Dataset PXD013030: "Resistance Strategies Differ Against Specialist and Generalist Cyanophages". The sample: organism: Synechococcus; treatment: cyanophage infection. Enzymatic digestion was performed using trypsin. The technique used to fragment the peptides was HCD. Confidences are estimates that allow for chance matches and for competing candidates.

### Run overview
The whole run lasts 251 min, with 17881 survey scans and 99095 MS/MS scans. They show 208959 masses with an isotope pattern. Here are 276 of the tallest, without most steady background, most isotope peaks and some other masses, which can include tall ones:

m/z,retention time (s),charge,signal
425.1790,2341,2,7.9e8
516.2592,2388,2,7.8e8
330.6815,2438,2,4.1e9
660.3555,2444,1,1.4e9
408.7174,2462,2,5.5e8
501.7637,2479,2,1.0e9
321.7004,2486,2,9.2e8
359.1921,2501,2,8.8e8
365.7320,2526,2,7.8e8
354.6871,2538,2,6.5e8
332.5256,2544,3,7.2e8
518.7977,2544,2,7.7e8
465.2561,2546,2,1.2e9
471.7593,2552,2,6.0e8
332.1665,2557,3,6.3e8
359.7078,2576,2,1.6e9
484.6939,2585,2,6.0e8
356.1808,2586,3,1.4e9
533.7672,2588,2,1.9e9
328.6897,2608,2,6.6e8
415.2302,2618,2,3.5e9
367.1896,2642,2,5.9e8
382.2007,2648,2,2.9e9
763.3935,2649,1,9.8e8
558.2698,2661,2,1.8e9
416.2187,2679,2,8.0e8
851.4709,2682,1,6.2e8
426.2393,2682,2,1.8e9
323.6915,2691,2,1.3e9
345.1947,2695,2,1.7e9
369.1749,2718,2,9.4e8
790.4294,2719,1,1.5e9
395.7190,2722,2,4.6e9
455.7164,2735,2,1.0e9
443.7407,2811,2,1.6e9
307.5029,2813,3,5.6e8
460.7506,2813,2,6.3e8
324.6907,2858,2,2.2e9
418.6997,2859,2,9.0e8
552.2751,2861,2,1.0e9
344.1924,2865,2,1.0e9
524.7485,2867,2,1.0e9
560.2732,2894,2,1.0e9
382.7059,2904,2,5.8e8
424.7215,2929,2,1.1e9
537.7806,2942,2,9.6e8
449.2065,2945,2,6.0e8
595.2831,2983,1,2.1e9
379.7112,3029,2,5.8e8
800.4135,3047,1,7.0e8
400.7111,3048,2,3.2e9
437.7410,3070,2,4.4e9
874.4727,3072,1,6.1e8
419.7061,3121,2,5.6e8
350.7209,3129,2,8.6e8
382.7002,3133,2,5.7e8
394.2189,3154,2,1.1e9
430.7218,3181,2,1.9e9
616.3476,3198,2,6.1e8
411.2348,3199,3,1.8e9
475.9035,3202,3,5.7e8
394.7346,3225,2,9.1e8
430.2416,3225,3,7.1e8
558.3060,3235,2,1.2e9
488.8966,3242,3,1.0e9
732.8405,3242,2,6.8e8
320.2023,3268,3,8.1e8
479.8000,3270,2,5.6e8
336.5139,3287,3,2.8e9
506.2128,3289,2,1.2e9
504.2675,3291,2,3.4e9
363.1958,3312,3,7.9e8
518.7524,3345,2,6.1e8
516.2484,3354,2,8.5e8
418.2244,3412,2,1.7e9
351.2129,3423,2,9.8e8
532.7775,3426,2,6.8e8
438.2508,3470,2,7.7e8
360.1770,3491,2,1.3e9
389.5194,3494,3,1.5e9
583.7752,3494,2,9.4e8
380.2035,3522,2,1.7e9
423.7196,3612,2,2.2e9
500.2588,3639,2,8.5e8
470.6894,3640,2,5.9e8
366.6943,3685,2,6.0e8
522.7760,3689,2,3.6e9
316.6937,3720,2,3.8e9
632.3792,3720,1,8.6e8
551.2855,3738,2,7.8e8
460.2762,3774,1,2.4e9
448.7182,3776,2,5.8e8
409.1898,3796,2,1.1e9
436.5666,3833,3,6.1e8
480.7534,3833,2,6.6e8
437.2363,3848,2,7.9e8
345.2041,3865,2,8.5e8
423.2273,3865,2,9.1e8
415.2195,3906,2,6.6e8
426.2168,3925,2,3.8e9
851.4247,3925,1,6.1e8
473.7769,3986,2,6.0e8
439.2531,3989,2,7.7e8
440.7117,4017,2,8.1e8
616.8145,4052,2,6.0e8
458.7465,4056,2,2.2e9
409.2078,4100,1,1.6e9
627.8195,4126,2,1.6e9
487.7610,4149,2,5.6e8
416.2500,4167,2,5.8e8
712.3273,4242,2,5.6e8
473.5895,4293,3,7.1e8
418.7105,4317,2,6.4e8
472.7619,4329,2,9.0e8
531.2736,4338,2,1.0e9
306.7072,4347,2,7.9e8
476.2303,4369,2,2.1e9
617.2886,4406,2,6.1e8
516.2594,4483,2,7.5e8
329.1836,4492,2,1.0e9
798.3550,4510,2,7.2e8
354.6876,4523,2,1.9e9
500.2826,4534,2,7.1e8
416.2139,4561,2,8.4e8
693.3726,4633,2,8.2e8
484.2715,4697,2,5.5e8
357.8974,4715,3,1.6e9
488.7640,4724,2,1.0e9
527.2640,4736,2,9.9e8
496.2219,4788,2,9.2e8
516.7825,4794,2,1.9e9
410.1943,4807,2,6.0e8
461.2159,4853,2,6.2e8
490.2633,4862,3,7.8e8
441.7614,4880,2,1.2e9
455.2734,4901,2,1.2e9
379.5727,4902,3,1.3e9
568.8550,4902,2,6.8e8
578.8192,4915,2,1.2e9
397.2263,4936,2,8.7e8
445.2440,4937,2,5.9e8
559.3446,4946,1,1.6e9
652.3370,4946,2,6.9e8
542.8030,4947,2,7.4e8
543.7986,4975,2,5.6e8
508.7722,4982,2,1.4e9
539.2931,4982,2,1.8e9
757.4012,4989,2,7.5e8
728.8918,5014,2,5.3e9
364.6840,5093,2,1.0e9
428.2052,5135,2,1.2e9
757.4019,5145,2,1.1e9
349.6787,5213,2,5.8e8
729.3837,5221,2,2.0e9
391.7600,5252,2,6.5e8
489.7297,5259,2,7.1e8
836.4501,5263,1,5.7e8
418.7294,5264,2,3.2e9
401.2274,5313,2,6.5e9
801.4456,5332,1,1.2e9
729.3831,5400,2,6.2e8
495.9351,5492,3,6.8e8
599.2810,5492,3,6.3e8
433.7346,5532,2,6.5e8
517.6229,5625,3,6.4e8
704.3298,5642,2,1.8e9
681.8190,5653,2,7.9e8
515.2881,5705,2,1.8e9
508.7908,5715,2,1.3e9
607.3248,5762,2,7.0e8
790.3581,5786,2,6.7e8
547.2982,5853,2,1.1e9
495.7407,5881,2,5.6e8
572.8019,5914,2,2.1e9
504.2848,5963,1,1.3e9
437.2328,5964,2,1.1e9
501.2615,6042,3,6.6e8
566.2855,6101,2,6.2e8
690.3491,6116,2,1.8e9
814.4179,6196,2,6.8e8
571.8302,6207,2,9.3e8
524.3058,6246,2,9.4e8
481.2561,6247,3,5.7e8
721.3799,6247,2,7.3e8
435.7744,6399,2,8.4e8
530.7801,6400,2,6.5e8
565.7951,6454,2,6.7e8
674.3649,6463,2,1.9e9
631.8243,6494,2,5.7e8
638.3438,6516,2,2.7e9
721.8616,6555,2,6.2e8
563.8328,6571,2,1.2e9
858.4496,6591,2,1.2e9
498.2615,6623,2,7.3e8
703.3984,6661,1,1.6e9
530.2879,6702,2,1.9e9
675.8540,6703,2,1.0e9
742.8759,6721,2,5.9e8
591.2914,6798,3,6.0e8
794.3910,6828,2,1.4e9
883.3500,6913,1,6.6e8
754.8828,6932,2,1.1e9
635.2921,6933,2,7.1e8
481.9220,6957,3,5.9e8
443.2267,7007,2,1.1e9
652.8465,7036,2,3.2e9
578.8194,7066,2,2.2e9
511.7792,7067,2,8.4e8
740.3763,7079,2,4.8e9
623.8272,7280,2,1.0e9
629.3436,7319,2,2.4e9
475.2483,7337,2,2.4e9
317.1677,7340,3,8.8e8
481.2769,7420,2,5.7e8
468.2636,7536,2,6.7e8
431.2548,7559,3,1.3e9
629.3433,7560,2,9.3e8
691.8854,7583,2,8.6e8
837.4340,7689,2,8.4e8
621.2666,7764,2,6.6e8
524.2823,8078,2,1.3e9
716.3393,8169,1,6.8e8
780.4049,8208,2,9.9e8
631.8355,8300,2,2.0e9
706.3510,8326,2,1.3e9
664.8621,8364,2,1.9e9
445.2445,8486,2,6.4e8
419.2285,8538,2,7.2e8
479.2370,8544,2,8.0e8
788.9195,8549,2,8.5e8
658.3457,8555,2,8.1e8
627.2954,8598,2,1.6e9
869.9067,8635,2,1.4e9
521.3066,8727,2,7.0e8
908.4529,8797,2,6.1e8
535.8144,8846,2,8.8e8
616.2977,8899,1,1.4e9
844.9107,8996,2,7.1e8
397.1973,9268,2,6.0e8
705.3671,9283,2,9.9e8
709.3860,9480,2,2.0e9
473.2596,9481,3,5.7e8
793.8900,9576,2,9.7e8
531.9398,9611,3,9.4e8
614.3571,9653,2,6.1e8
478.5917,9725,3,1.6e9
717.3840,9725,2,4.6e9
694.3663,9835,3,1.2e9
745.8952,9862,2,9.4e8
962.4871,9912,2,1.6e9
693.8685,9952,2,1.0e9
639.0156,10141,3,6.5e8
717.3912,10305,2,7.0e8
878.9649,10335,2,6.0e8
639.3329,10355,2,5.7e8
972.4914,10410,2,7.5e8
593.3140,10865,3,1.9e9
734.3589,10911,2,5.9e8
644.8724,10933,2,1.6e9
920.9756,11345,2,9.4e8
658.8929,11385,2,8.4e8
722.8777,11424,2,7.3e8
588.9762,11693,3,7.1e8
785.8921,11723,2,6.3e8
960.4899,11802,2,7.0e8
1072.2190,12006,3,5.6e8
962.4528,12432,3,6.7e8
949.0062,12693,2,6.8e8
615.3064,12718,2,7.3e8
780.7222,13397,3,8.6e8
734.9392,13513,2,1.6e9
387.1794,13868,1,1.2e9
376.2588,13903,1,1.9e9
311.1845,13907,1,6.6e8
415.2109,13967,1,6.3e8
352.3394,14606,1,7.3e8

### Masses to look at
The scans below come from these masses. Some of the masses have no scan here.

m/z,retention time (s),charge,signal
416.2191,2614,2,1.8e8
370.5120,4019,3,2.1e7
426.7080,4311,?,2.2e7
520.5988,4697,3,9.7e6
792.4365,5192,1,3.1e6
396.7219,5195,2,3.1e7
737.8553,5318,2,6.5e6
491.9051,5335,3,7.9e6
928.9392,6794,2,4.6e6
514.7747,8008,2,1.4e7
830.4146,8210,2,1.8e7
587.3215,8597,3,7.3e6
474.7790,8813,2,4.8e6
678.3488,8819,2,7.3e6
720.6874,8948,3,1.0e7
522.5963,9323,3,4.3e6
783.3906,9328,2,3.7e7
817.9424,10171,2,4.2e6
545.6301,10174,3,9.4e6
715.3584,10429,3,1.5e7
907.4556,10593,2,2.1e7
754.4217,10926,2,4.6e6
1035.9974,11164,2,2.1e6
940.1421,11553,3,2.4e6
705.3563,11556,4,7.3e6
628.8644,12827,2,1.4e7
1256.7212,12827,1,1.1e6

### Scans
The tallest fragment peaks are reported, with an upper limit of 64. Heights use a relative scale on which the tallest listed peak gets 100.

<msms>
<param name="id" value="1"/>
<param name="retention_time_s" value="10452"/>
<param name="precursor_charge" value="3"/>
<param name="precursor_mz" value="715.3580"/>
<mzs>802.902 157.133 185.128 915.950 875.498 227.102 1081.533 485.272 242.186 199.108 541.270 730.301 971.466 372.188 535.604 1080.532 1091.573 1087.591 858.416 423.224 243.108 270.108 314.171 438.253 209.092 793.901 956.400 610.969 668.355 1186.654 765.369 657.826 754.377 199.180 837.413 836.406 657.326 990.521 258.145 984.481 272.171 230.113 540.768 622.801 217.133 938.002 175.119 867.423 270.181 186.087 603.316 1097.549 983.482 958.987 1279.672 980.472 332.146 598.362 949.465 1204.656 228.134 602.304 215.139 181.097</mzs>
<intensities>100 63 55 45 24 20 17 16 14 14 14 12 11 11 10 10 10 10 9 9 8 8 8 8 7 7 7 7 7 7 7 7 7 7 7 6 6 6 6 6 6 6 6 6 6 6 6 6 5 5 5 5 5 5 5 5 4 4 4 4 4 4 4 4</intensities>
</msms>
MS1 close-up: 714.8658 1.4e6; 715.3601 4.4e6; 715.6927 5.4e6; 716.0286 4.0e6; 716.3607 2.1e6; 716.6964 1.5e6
Assigned peaks: {"a2": 157.133, "b2": 185.128, "int EP-28": 199.108, "int EP-18": 209.092, "int LT": 215.139, "int EP": 227.102, "y2-18": 258.145, "int PGD": 270.108, "b3": 314.171, "y3": 423.224, "y7(2+)": 438.253, "y16(3+)": 610.969, "y11(2+)": 668.355, "y13(2+)": 754.377, "y14-18(2+)": 793.901, "y14(2+)": 802.902, "y15-18(2+)": 858.416, "y15(2+)": 867.423, "y7": 875.498, "y16(2+)": 915.950, "y17-18(2+)": 971.466, "y17(2+)": 980.472, "y8": 990.521, "y9": 1091.573, "y10-18": 1186.654, "y10": 1204.656}
Interpretation: ALEPEPGDMLTDPQKVFEK
Conf.: 0.99
Not ruled out: nothing close

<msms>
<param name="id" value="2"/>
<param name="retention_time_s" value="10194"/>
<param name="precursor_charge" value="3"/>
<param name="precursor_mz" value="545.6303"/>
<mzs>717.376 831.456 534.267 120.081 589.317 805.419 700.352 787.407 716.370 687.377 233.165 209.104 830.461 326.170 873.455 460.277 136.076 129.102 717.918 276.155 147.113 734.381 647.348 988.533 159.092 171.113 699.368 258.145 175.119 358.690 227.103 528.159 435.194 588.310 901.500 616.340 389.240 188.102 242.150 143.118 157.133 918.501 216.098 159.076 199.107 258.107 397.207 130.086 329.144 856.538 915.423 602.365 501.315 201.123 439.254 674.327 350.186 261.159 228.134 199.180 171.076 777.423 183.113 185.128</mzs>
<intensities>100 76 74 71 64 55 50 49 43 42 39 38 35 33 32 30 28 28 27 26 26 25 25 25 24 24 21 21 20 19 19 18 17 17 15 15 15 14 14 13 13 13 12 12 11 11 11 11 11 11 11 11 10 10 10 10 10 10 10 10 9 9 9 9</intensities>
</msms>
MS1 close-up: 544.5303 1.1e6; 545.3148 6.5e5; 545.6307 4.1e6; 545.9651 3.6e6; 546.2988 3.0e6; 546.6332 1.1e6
Assigned peaks: {"y1-18": 129.102, "y1-17": 130.086, "y1": 147.113, "int AL-28": 157.133, "int SA": 159.076, "int IS-18": 183.113, "int AL": 185.128, "int PE-28": 199.107, "int IS": 201.123, "b2": 209.104, "int PE": 227.103, "int LQ": 242.150, "int QE": 258.107, "y2-18": 258.145, "y2": 276.155, "int PEV": 326.170, "int QEA": 329.144, "y6-18(2+)": 350.186, "b7-18(2+)": 358.690, "y3": 389.240, "b4": 435.194, "int PEVI": 439.254, "y4": 460.277, "b5": 534.267, "b11(2+)": 588.310, "y5": 589.317, "b6": 647.348, "y6-18": 699.368, "y6-17": 700.352, "b7-18": 716.370, "y6": 717.376, "b7": 734.381, "a8": 777.423, "b8-18": 787.407, "b8": 805.419, "y7": 830.461, "y8": 901.500, "b9": 918.501, "y9": 988.533}
Interpretation: AHPEVISALQEAIEK
Conf.: 0.99
Not ruled out: nothing close

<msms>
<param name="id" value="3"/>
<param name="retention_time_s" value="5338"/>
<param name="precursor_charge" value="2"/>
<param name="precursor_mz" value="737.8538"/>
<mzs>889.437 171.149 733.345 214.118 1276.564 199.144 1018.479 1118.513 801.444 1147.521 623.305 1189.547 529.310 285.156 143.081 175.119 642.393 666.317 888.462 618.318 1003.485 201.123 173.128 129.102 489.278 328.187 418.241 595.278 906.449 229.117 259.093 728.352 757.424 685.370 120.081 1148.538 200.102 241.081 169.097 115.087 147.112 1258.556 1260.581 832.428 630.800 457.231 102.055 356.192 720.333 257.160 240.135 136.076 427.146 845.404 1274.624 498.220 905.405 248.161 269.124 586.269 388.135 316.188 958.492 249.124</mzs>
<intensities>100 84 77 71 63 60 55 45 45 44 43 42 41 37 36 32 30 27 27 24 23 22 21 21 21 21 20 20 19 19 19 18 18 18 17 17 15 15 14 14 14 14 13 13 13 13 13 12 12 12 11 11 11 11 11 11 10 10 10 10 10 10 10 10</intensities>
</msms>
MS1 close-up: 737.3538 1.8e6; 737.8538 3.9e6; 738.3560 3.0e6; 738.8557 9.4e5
Assigned peaks: {"imm(E)": 102.055, "a2": 115.087, "b2": 143.081, "y1": 175.119, "b3": 214.118, "a4": 257.160, "b4": 285.156, "b5": 356.192, "y4": 529.310, "y10-18(2+)": 586.269, "y10(2+)": 595.278, "y11(2+)": 630.800, "y5": 642.393, "y12(2+)": 666.317, "parent-18(2+)": 728.352, "y6": 757.424, "y7": 888.462, "y8": 1003.485, "y9": 1118.513, "y10": 1189.547, "y11": 1260.581}
Interpretation: AAAAADDMDLPKER as its M+1 isotope
Conf.: 0.99
Not ruled out: nothing close

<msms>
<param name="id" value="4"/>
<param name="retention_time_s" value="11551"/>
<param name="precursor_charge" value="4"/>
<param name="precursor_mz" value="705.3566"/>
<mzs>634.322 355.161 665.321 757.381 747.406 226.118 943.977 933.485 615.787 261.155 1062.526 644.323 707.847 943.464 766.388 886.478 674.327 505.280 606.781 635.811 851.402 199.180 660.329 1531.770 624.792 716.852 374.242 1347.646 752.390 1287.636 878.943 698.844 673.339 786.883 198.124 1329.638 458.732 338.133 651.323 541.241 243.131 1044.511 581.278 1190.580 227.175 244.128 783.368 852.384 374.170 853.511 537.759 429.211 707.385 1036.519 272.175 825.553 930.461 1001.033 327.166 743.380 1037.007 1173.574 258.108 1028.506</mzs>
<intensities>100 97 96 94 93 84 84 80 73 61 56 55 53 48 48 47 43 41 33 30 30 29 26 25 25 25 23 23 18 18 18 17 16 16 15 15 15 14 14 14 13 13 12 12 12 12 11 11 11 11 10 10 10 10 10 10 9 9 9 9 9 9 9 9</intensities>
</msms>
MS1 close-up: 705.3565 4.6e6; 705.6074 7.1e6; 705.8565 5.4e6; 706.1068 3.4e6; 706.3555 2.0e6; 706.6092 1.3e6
Assigned peaks: {"int PQ-28": 198.124, "int PQ": 226.118, "int LE": 243.131, "y2-17": 244.128, "int QE": 258.108, "y2": 261.155, "int PQE": 355.161, "y3": 374.242, "int EWL": 429.211, "y7-17(2+)": 458.732, "y4": 505.280, "int PQEW": 541.241, "b6": 634.322, "y10-17(2+)": 635.811, "y10(2+)": 644.323, "b13(2+)": 673.339, "b14-18(2+)": 707.847, "b14(2+)": 716.852, "b7": 747.406, "b15-18(2+)": 757.381, "b15(2+)": 766.388, "int PQEWLE": 783.368, "b17(2+)": 878.943, "y7": 933.485, "b18(2+)": 943.464, "y8-18": 1044.511, "y8": 1062.526, "y9": 1190.580, "y10": 1287.636, "b15": 1531.770}
Interpretation: AIPNTHLVMHGSSSVPQEWLEMINK
Conf.: 0.99
Not ruled out: nothing close

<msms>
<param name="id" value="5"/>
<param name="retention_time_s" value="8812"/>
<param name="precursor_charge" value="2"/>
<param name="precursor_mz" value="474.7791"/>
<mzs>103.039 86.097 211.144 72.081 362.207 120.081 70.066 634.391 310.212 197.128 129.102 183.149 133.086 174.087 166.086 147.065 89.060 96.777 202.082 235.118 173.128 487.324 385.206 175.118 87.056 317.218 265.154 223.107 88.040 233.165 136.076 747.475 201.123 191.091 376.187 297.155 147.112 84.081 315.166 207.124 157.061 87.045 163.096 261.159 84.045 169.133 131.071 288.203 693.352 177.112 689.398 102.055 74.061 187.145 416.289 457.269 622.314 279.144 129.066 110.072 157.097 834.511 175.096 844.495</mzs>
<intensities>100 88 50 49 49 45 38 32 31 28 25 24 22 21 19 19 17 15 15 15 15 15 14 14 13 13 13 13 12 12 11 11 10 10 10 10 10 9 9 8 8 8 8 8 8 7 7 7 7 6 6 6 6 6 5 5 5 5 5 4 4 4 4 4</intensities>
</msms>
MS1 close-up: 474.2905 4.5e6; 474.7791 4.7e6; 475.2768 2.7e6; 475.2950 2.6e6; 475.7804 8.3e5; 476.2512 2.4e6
Assigned peaks: {"imm(V)": 72.081, "imm(K-17)": 84.081, "imm(L/I)": 86.097, "a1": 87.056, "imm(F)": 120.081, "y1-18": 129.102, "y1": 147.112, "a2": 174.087, "b2": 202.082, "b3-18": 297.155, "b3": 315.166, "y3": 317.218, "y4": 416.289, "y5": 487.324, "y6": 634.391, "y7": 747.475, "y8": 834.511}
Interpretation: NSLFAVGLK
Conf.: 0.95
Not ruled out: nothing close

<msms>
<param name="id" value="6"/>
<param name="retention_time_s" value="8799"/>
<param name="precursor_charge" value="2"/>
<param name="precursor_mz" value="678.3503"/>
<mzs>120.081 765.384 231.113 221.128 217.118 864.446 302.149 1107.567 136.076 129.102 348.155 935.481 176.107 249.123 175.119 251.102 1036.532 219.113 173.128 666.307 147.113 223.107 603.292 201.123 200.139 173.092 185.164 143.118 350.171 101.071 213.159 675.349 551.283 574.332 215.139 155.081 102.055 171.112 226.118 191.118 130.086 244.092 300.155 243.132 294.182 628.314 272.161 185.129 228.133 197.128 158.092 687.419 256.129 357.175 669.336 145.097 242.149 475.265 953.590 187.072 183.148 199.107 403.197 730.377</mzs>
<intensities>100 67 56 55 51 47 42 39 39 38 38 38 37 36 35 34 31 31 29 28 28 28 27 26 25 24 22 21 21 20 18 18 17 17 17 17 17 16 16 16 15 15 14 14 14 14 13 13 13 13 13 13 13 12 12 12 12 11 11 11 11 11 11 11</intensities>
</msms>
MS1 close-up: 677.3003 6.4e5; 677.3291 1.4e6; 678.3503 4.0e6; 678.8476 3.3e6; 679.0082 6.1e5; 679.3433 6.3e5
Assigned peaks: {"imm(Q)": 101.071, "imm(E)": 102.055, "imm(F)": 120.081, "y1-18": 129.102, "y1-17": 130.086, "int AV-28": 143.118, "int TA-28": 145.097, "y1": 147.113, "int TA-18": 155.081, "int AV": 171.112, "int TA": 173.092, "a2": 221.128, "b2-18": 231.113, "int DQ": 244.092, "b2": 249.123, "int TAV": 272.161, "y2": 294.182, "b3-18": 302.149, "b4-18": 403.197, "y4": 551.283, "y5": 666.307, "parent-18(2+)": 669.336, "y6": 765.384, "y7": 864.446, "y8": 935.481, "y9": 1036.532, "y10": 1107.567}
Interpretation: FTATAVVDQEFK
Conf.: 0.90
Not ruled out: nothing close

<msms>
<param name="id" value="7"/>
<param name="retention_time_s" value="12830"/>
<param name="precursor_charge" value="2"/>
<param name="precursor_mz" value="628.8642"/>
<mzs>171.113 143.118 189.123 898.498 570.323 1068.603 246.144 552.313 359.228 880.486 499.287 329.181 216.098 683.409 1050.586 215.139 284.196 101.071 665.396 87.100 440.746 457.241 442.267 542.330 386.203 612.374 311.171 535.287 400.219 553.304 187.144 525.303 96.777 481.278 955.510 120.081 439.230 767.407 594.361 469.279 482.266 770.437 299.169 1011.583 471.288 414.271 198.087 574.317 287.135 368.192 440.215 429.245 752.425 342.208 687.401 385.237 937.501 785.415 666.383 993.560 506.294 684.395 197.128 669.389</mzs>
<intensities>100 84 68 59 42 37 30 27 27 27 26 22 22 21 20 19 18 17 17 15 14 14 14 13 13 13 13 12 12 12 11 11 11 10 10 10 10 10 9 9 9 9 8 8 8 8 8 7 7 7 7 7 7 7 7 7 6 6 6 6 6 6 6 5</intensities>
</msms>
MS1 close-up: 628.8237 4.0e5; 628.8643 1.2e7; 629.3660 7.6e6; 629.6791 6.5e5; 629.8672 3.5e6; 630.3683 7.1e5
Assigned peaks: {"imm(Q)": 101.071, "y2-18": 171.113, "a2": 187.144, "y2": 189.123, "b2-18": 197.128, "int SQ-18": 198.087, "b2": 215.139, "int SQ": 216.098, "y3": 246.144, "int GIL": 284.196, "int TGQ": 287.135, "int QGI": 299.169, "int LSQ-18": 311.171, "int LSQ": 329.181, "y4": 359.228, "int SQIG": 386.203, "b4": 400.219, "a5": 429.245, "b5-18": 439.230, "b5-17": 440.215, "int ILSQ": 442.267, "b5": 457.241, "a6": 542.330, "b6-18": 552.313, "b6-17": 553.304, "b6": 570.323, "y6": 574.317, "b7-18": 665.396, "b7-17": 666.383, "y7-18": 669.389, "b7": 683.409, "y7": 687.401, "b8-18": 752.425, "b8": 770.437, "b9-18": 880.486, "b9": 898.498, "b10": 1011.583, "b11-18": 1050.586, "b11": 1068.603}
Interpretation: LTGQGILSQIGLG
Conf.: 0.99
Not ruled out: nothing close

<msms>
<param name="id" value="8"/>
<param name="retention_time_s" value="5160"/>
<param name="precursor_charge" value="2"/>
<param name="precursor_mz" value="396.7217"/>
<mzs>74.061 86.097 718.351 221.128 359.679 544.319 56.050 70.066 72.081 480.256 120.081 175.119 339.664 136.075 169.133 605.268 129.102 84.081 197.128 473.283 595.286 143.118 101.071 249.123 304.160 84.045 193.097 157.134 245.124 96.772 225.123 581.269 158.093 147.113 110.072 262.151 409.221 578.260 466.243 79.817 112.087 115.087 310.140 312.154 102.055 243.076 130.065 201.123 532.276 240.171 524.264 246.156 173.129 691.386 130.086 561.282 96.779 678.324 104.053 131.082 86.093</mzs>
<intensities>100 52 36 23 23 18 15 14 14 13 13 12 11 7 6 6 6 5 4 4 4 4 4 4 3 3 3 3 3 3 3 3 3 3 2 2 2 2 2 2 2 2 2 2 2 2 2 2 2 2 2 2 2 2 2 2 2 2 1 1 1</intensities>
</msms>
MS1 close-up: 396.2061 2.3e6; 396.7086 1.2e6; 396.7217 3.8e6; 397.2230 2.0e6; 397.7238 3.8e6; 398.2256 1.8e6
Assigned peaks: {"a1": 74.061, "imm(L/I)": 86.097, "imm(R-17)": 112.087, "imm(F)": 120.081, "y1-17": 158.093, "y1": 175.119, "a2": 221.128, "y2": 246.156, "b2": 249.123, "y4": 473.283, "y5": 544.319, "y6": 691.386}
Interpretation: TFANLAR
Conf.: 0.60
Not ruled out: nothing close

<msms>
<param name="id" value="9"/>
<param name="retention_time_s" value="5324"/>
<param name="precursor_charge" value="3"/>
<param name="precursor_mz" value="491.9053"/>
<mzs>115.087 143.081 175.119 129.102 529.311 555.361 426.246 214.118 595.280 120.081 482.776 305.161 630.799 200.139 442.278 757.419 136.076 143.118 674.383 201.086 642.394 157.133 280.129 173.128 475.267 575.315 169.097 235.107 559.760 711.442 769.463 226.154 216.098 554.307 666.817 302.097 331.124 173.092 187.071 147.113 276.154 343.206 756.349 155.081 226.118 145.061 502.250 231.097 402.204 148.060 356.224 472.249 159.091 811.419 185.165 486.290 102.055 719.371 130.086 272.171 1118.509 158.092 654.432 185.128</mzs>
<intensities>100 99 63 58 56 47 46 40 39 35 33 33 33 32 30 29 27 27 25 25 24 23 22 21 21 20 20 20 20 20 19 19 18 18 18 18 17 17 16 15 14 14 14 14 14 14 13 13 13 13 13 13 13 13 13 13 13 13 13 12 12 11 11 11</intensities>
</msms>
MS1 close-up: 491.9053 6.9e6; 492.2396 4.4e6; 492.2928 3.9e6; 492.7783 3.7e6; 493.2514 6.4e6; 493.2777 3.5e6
Assigned peaks: {"imm(E)": 102.055, "a2": 115.087, "b2": 143.081, "y1-17": 158.092, "y1": 175.119, "b3": 214.118, "int ADD": 302.097, "y8(2+)": 502.250, "y4": 529.311, "y9(2+)": 559.760, "y10(2+)": 595.280, "y11(2+)": 630.799, "y5": 642.394, "y6": 757.419, "y9": 1118.509}
Interpretation: AAAAADDMDLPKER
Conf.: 0.99
Not ruled out: nothing close

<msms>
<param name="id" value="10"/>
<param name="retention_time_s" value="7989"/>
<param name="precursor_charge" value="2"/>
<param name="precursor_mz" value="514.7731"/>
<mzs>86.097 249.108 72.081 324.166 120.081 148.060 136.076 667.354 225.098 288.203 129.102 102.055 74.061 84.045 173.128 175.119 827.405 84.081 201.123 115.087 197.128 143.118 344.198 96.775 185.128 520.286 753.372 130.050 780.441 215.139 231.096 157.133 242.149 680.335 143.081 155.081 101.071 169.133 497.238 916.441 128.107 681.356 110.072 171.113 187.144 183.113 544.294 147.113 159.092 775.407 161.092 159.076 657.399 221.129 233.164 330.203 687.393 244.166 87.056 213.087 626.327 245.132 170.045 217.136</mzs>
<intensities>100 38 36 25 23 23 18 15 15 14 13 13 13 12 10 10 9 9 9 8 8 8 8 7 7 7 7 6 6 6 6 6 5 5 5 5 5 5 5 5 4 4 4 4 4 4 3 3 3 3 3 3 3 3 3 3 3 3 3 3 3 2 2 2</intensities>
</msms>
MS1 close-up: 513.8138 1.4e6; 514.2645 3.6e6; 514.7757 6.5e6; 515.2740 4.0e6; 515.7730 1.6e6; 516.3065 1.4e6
Assigned peaks: {"imm(V)": 72.081, "imm(T)": 74.061, "imm(E-18)": 84.045, "imm(L/I)": 86.097, "imm(E)": 102.055, "imm(H)": 110.072, "imm(F)": 120.081, "y1-18": 130.050, "y1": 148.060, "int VP-28": 169.133, "int IT-28": 187.144, "int VP": 197.128, "int IT": 215.139, "b2": 225.098, "y2-18": 231.096, "y2": 249.108, "b3": 324.166, "int PVF": 344.198, "b5": 520.286, "b6": 667.354, "b7": 780.441}
Interpretation: SHVPVFITE
Conf.: 0.99
Not ruled out: nothing close

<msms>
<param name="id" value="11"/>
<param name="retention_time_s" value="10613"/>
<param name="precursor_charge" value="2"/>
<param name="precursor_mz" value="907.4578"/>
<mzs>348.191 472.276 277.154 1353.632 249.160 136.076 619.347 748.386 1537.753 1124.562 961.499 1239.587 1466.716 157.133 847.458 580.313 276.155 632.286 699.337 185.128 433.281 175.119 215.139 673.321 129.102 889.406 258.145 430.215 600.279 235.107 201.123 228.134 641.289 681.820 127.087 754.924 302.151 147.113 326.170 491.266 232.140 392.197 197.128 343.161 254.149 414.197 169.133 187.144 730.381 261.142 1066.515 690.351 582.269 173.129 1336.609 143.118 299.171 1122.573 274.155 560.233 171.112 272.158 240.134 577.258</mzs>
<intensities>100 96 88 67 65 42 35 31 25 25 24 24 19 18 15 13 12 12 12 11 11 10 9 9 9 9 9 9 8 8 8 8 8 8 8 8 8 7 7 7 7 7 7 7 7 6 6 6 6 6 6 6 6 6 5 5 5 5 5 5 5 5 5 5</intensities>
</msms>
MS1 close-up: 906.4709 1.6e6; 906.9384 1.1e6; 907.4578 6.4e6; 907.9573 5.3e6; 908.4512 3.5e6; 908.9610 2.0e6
Assigned peaks: none
Interpretation: unassigned

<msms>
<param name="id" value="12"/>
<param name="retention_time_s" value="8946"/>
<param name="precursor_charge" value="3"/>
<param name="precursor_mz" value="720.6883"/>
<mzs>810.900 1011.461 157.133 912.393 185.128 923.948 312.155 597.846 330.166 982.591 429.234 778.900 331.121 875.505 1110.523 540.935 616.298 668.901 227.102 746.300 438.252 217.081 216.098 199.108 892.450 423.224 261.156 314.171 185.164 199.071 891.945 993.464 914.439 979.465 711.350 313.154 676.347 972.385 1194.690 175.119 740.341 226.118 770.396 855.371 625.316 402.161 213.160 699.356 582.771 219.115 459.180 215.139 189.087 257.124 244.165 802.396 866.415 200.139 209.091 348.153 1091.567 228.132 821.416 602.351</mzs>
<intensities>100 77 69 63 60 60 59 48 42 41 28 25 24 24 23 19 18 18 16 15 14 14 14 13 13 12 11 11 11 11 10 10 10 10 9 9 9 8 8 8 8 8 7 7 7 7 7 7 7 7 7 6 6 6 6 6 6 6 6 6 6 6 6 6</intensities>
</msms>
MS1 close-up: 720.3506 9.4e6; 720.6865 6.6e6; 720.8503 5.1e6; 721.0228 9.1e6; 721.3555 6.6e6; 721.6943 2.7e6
Against scan 1, this peptide measures about 15.99 Da heavier. Recurring here: scan 1's b2, b3, y3, y7, y7(2+) and y9. Moved by the same mass, divided by the ion's charge: that scan's y11(2+) to 676.347, y14(2+) to 810.900, y16(2+) to 923.948, y16(3+) to 616.298.
Assigned peaks: {"a2": 157.133, "b2": 185.128, "int LTD-18": 312.155, "b3": 314.171, "int LTD": 330.166, "y3": 423.224, "y7(2+)": 438.252, "y16(3+)": 616.298, "y11(2+)": 676.347, "parent-64(3+)": 699.356, "y14-64(2+)": 778.900, "y14(2+)": 810.900, "y15-18(2+)": 866.415, "y7": 875.505, "y16-64(2+)": 891.945, "y16-64(2+) iso1": 892.450, "y16(2+)": 923.948, "y17-18(2+)": 979.465, "y9": 1091.567}
Interpretation: ALEPEPGDM[Oxidation]LTDPQKVFEK
Conf.: 0.90
Not ruled out: nothing close

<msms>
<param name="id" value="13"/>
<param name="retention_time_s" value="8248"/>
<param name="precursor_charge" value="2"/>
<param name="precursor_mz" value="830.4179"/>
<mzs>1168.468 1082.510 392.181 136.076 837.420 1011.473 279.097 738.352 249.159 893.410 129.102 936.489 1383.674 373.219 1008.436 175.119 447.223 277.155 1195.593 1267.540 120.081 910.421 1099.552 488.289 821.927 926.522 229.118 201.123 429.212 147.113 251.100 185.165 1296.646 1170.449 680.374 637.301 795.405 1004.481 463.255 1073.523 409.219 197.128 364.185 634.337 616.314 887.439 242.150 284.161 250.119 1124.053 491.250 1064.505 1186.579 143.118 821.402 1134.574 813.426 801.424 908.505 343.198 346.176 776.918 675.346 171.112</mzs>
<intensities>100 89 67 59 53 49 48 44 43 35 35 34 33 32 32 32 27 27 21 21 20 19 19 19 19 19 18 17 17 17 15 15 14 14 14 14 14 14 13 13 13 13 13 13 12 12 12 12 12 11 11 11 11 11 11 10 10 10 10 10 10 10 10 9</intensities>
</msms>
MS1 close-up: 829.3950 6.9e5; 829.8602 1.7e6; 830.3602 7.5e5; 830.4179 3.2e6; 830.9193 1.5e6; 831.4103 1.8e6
Assigned peaks: {"imm(Y)": 136.076, "y1": 175.119, "a2": 249.159, "b2": 277.155, "b3-18": 346.176, "b3": 364.185, "y3": 409.219, "b4-18": 447.223, "y6": 680.374, "y7": 795.405, "parent-18(2+)": 821.402, "y8": 910.421, "y9": 1011.473, "y10-18": 1064.505, "y10": 1082.510, "y11": 1195.593, "y12": 1296.646, "y13": 1383.674}
Interpretation: IYSTIATDDSAIYAR
Conf.: 0.99
Not ruled out: nothing close

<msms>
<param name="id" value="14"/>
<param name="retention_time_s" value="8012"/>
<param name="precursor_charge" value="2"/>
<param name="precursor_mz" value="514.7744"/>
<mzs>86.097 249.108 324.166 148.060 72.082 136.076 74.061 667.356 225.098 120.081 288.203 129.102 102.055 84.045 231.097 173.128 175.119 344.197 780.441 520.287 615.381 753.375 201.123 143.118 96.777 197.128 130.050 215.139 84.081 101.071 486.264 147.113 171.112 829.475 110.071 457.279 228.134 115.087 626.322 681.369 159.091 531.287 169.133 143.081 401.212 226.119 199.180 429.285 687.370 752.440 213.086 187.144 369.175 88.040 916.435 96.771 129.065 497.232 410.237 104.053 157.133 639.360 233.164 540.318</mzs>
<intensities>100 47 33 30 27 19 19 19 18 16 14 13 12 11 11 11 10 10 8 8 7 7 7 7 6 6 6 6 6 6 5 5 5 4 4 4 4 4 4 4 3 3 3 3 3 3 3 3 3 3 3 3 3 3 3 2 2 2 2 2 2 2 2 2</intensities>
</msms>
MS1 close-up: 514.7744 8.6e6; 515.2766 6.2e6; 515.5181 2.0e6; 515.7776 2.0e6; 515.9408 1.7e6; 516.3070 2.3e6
The same precursor as scan 10 and at about the same time. The peaks in common include that scan's b2, b3, b5, b6, b7, y1 and y2.
Assigned peaks: {"imm(V)": 72.082, "imm(T)": 74.061, "imm(E-18)": 84.045, "imm(L/I)": 86.097, "imm(E)": 102.055, "imm(H)": 110.071, "imm(F)": 120.081, "y1-18": 130.050, "y1": 148.060, "int VP-28": 169.133, "int IT-28": 187.144, "int VP": 197.128, "int IT": 215.139, "b2": 225.098, "y2-18": 231.097, "y2": 249.108, "b3": 324.166, "int PVF": 344.197, "int PVFI": 457.279, "b5": 520.287, "a6": 639.360, "b6": 667.356, "y6-18": 687.370, "a7": 752.440, "b7": 780.441}
Interpretation: SHVPVFITE
Conf.: 0.99
Not ruled out: nothing close

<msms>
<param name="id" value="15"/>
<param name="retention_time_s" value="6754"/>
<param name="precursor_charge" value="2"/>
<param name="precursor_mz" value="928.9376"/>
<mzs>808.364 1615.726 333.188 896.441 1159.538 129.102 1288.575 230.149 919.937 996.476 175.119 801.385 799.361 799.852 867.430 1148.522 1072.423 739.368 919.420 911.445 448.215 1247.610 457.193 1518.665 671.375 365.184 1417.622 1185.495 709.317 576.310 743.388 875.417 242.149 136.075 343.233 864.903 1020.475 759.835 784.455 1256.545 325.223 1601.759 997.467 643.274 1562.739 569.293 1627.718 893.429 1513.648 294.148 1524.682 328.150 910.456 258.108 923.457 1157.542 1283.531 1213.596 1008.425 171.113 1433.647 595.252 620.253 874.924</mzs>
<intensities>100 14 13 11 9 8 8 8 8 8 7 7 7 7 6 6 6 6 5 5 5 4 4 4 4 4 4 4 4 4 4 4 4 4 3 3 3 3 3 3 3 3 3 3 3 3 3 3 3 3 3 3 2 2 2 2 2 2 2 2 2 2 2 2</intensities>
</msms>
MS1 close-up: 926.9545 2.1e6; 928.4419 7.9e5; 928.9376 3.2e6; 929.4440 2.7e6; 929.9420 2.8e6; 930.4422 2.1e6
Assigned peaks: {"imm(Y)": 136.075, "int GI": 171.113, "y1": 175.119, "b3": 242.149, "int EQ": 258.108, "int PTE": 328.150, "y3": 333.188, "y4": 448.215, "int PTEE": 457.193, "b6": 569.293, "y5": 576.310, "int PTEEY": 620.253, "y11(2+)": 709.317, "y6": 739.368, "y12(2+)": 759.835, "y13-18(2+)": 799.361, "y13-17(2+)": 799.852, "y13(2+)": 808.364, "y14(2+)": 864.903, "y7": 867.430, "parent-18(2+)": 919.937, "y8": 996.476, "y9": 1159.538, "y10": 1288.575, "y11": 1417.622, "y12": 1518.665, "b13": 1524.682, "y13": 1615.726}
Interpretation: AGIPTEEYEQYKDGTR
Conf.: 0.99
Not ruled out: nothing close

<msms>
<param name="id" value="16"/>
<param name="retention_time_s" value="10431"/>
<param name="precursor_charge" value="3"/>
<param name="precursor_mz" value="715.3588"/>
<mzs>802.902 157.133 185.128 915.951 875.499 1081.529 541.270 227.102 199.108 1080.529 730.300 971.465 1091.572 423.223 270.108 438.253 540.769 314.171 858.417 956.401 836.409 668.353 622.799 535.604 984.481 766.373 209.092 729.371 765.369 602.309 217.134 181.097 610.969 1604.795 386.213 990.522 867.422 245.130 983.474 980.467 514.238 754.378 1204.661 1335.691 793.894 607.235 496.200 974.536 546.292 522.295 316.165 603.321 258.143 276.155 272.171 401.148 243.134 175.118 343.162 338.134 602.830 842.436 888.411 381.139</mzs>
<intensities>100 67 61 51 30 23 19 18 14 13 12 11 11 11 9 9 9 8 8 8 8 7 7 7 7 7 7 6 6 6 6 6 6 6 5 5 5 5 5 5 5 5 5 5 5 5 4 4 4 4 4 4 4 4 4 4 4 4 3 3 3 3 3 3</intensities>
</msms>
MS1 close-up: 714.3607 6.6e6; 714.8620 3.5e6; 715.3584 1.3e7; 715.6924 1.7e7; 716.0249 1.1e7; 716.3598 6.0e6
Same precursor as scan 1 and at about the same time. Shared peaks include scan 1's y10, y11(2+), y13(2+), y14(2+), y15(2+), y16(2+), y16(3+) and y17(2+).
Assigned peaks: {"a2": 157.133, "b2": 185.128, "int EP-28": 199.108, "int EP-18": 209.092, "int EP": 227.102, "int LE": 243.134, "int ML": 245.130, "y2-18": 258.143, "int PGD": 270.108, "y2": 276.155, "b3": 314.171, "int PGDM": 401.148, "y3": 423.223, "y7(2+)": 438.253, "int PEPGD": 496.200, "y4": 522.295, "y9(2+)": 546.292, "y10(2+)": 602.830, "y16(3+)": 610.969, "y11(2+)": 668.353, "y13(2+)": 754.378, "y14-18(2+)": 793.894, "y14(2+)": 802.902, "y15-18(2+)": 858.417, "y15(2+)": 867.422, "y7": 875.499, "y16(2+)": 915.951, "y17-18(2+)": 971.465, "y17(2+)": 980.467, "y8": 990.522, "y9": 1091.572, "y10": 1204.661, "y11": 1335.691, "y14": 1604.795}
Interpretation: ALEPEPGDMLTDPQKVFEK
Conf.: 0.99
Not ruled out: nothing close

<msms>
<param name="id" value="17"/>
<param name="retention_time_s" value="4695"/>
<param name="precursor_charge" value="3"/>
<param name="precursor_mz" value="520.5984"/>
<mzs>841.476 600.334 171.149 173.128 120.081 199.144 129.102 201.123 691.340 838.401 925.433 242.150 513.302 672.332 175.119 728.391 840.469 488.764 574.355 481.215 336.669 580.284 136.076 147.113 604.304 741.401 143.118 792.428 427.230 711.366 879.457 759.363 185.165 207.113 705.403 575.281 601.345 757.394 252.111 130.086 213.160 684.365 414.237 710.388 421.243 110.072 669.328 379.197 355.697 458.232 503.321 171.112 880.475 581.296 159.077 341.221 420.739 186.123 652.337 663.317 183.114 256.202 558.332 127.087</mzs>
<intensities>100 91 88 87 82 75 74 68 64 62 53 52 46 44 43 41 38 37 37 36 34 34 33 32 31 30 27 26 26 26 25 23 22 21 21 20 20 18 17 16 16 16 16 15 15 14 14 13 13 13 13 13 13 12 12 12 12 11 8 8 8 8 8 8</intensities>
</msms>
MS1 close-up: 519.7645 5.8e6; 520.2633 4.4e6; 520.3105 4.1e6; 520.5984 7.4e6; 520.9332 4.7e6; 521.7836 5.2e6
Assigned peaks: {"imm(H)": 110.072, "y1-18": 129.102, "y1-17": 130.086, "y1": 147.113, "b2": 252.111, "b5": 481.215, "y4": 503.321, "y5": 574.355, "b6": 580.284, "b7-18": 663.317, "y6": 705.403, "y7": 792.428, "y8": 879.457}
Interpretation: NHGTAVTSSMADKLK
Conf.: 0.90
Not ruled out: nothing close

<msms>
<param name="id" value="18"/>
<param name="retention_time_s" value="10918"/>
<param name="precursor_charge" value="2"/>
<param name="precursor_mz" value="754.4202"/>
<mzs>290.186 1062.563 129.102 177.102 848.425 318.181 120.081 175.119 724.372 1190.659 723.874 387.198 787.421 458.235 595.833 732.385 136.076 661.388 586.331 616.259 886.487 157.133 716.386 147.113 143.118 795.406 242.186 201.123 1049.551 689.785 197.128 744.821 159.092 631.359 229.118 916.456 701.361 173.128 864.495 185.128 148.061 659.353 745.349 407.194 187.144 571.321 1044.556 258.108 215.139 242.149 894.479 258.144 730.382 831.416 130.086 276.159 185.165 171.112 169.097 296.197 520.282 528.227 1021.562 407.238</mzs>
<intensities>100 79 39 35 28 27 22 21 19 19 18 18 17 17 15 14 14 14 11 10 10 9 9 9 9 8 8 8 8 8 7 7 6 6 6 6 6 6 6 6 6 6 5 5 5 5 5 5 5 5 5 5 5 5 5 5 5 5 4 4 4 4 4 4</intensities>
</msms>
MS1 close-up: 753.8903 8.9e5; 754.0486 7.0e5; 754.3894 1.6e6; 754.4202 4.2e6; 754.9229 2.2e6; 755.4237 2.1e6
Assigned peaks: none
Interpretation: unassigned

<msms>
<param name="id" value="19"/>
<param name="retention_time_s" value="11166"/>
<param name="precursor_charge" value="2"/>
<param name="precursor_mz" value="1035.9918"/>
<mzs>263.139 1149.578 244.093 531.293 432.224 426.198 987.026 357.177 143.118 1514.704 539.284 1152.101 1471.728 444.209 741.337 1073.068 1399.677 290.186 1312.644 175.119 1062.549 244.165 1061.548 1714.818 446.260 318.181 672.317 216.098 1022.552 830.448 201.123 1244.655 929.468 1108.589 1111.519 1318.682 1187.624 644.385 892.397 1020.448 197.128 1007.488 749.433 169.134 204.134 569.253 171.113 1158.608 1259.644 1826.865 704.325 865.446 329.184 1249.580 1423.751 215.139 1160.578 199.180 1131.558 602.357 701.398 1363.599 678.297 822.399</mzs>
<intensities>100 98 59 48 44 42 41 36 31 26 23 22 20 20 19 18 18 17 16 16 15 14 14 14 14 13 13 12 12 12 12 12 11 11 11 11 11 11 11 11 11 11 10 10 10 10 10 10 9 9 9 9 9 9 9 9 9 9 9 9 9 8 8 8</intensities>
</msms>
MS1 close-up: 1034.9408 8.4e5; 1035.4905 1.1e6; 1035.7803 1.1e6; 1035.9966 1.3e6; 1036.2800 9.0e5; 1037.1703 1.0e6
Assigned peaks: {"y2": 204.134, "a2": 216.098, "b2": 244.093, "a3": 329.184, "b3": 357.177, "b4-18": 426.198, "b4": 444.209, "y4": 446.260, "b5-18": 539.284, "y6": 602.357, "b6": 672.317, "b7-18": 741.337, "y11-18": 1131.558, "y11": 1149.578, "y12": 1312.644, "y13": 1399.677, "y14": 1514.704, "y16": 1714.818}
Interpretation: [Carbamidomethyl]-ADISIDSYPSTDFGVLEGK
Conf.: 0.70
Not ruled out: nothing close

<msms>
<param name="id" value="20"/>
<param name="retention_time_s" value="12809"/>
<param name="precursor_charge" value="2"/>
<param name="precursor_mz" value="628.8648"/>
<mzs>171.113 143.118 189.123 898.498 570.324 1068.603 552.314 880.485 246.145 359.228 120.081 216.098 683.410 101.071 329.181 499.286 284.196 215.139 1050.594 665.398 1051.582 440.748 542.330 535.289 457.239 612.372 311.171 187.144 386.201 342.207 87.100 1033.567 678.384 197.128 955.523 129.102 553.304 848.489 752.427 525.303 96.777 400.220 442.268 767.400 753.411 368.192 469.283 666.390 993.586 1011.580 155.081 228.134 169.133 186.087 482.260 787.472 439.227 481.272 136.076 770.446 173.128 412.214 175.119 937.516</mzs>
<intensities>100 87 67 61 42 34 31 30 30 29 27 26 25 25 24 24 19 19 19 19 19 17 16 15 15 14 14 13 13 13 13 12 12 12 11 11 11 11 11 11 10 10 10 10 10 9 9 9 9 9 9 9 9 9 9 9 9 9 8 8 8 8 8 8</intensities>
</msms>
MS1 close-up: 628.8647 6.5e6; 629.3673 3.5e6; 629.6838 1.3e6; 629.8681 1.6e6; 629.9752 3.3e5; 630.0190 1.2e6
Same precursor as scan 7 and at about the same time. The peaks in common include scan 7's b7, b8, b9, b10, b11, y2, y3 and y4.
Assigned peaks: {"imm(Q)": 101.071, "y2-18": 171.113, "int GQ": 186.087, "a2": 187.144, "y2": 189.123, "b2-18": 197.128, "b2": 215.139, "int SQ": 216.098, "y3-18": 228.134, "y3": 246.145, "int GIL": 284.196, "int LSQ-18": 311.171, "int LSQ": 329.181, "y4": 359.228, "int SQIG": 386.201, "b4": 400.220, "b5-18": 439.227, "int ILSQ": 442.268, "b5": 457.239, "a6": 542.330, "b6-18": 552.314, "b6": 570.324, "b7-18": 665.398, "b7": 683.410, "b8-18": 752.427, "b8-17": 753.411, "b8": 770.446, "b9-18": 880.485, "b9": 898.498, "b10": 1011.580, "b11-18": 1050.594, "b11-17": 1051.582, "b11": 1068.603}
Interpretation: LTGQGILSQIGLG
Conf.: 0.99
Not ruled out: nothing close

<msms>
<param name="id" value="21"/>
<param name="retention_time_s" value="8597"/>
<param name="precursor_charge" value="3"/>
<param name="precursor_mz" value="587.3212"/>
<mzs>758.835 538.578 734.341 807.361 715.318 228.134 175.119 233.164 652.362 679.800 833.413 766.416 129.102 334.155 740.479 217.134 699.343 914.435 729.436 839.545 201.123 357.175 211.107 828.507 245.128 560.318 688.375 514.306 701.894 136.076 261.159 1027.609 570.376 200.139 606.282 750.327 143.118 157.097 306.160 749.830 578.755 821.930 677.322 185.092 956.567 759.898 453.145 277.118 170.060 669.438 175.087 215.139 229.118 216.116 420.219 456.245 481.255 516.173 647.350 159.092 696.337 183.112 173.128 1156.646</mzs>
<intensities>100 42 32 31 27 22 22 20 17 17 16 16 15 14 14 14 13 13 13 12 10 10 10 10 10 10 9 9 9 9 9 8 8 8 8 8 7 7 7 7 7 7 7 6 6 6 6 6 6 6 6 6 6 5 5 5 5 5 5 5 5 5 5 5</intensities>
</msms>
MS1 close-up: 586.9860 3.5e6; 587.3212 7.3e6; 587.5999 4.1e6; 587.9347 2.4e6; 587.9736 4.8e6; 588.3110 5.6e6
Assigned peaks: {"y1": 175.119, "a2": 200.139, "b2-17": 211.107, "b2": 228.134, "b3": 357.175, "b4": 456.245, "y9(2+)": 514.306, "y11(2+)": 652.362, "y12(2+)": 701.894, "y6": 729.436, "y13(2+)": 766.416, "y14-17(2+)": 821.930, "y7": 828.507, "b8-17": 914.435, "y8": 956.567, "y9": 1027.609, "y10": 1156.646}
Interpretation: VQEVFEAQVNQALKR as its M+1 isotope
Conf.: 0.99
Not ruled out: nothing close

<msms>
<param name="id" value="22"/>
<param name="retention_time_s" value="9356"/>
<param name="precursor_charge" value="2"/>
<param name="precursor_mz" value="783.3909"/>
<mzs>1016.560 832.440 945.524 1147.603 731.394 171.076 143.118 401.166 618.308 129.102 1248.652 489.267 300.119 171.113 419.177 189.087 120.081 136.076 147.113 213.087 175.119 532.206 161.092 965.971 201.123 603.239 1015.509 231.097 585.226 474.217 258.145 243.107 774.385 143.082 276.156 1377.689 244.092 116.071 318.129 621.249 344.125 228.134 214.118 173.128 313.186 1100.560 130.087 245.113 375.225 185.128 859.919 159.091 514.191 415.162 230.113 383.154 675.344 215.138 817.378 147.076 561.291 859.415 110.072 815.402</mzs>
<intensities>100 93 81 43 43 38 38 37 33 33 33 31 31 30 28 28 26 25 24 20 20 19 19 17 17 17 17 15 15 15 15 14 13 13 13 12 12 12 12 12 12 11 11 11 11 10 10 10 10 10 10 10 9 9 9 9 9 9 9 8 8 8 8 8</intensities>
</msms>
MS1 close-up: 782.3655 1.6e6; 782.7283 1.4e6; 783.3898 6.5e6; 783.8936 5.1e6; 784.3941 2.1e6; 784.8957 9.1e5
Assigned peaks: {"y1-18": 129.102, "y1-17": 130.087, "y1": 147.113, "a2": 161.092, "b2-18": 171.076, "int AL": 185.128, "b2": 189.087, "int TE-18": 213.087, "int NV": 214.118, "int LT": 215.138, "int TE": 231.097, "int EN": 244.092, "y2-18": 258.145, "y2": 276.156, "b3-18": 300.119, "b3": 318.129, "y3": 375.225, "b4-18": 401.166, "b4": 419.177, "y4": 489.267, "b5-18": 532.206, "b6-18": 603.239, "y5": 618.308, "b6": 621.249, "y6": 731.394, "parent-18(2+)": 774.385, "b8-18": 817.378, "y7": 832.440, "y8": 945.524, "y9": 1016.560, "y10": 1147.603, "y11": 1248.652, "y12": 1377.689}
Interpretation: STETMALTLENVEK
Conf.: 0.99
Not ruled out: nothing close

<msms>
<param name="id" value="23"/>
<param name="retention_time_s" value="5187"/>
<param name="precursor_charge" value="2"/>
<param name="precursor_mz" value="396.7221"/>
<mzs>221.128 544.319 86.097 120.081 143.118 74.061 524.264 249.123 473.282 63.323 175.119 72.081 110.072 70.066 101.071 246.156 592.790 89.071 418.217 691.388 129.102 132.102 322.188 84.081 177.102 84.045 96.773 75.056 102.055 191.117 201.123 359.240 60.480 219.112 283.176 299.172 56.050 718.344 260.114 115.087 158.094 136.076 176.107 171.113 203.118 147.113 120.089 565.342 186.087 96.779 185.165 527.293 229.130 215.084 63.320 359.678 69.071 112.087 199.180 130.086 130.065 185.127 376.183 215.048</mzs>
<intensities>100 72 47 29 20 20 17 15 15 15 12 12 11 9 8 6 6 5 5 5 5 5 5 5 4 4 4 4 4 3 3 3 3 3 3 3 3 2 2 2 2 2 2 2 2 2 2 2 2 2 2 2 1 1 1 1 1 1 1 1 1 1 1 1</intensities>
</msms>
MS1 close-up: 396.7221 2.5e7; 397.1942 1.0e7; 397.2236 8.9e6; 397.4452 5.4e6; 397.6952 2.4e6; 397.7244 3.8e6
Assigned peaks: {"a1": 74.061, "imm(L/I)": 86.097, "imm(R-17)": 112.087, "imm(F)": 120.081, "y1-17": 158.094, "y1": 175.119, "int LA": 185.127, "int AN": 186.087, "int FA-28": 191.117, "int FA": 219.112, "a2": 221.128, "y2-17": 229.130, "y2": 246.156, "b2": 249.123, "int ANL": 299.172, "y3": 359.240, "y4": 473.282, "y5-17": 527.293, "y5": 544.319, "y6": 691.388}
Interpretation: TFANLAR
Conf.: 0.99
Not ruled out: nothing close

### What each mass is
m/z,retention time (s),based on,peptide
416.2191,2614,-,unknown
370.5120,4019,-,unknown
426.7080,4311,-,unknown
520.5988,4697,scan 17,NHGTAVTSSMADKLK
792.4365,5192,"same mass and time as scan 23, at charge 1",TFANLAR
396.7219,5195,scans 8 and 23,TFANLAR
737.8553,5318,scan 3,AAAAADDMDLPKER as its M+1 isotope
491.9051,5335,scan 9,AAAAADDMDLPKER
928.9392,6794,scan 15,AGIPTEEYEQYKDGTR
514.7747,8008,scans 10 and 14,SHVPVFITE
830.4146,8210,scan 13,IYSTIATDDSAIYAR
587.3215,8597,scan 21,VQEVFEAQVNQALKR as its M+1 isotope
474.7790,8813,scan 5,NSLFAVGLK
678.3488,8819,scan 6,FTATAVVDQEFK
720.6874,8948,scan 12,ALEPEPGDM[Oxidation]LTDPQKVFEK
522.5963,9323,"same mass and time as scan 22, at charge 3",STETMALTLENVEK
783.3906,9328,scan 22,STETMALTLENVEK
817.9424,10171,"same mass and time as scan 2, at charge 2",AHPEVISALQEAIEK
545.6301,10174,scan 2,AHPEVISALQEAIEK
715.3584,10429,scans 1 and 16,ALEPEPGDMLTDPQKVFEK
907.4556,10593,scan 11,unknown
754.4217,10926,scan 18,unknown
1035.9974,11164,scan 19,[Carbamidomethyl]-ADISIDSYPSTDFGVLEGK (uncertain)
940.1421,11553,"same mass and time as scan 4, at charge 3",AIPNTHLVMHGSSSVPQEWLEMINK
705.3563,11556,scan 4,AIPNTHLVMHGSSSVPQEWLEMINK
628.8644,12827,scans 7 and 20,LTGQGILSQIGLG
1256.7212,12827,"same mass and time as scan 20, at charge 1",LTGQGILSQIGLG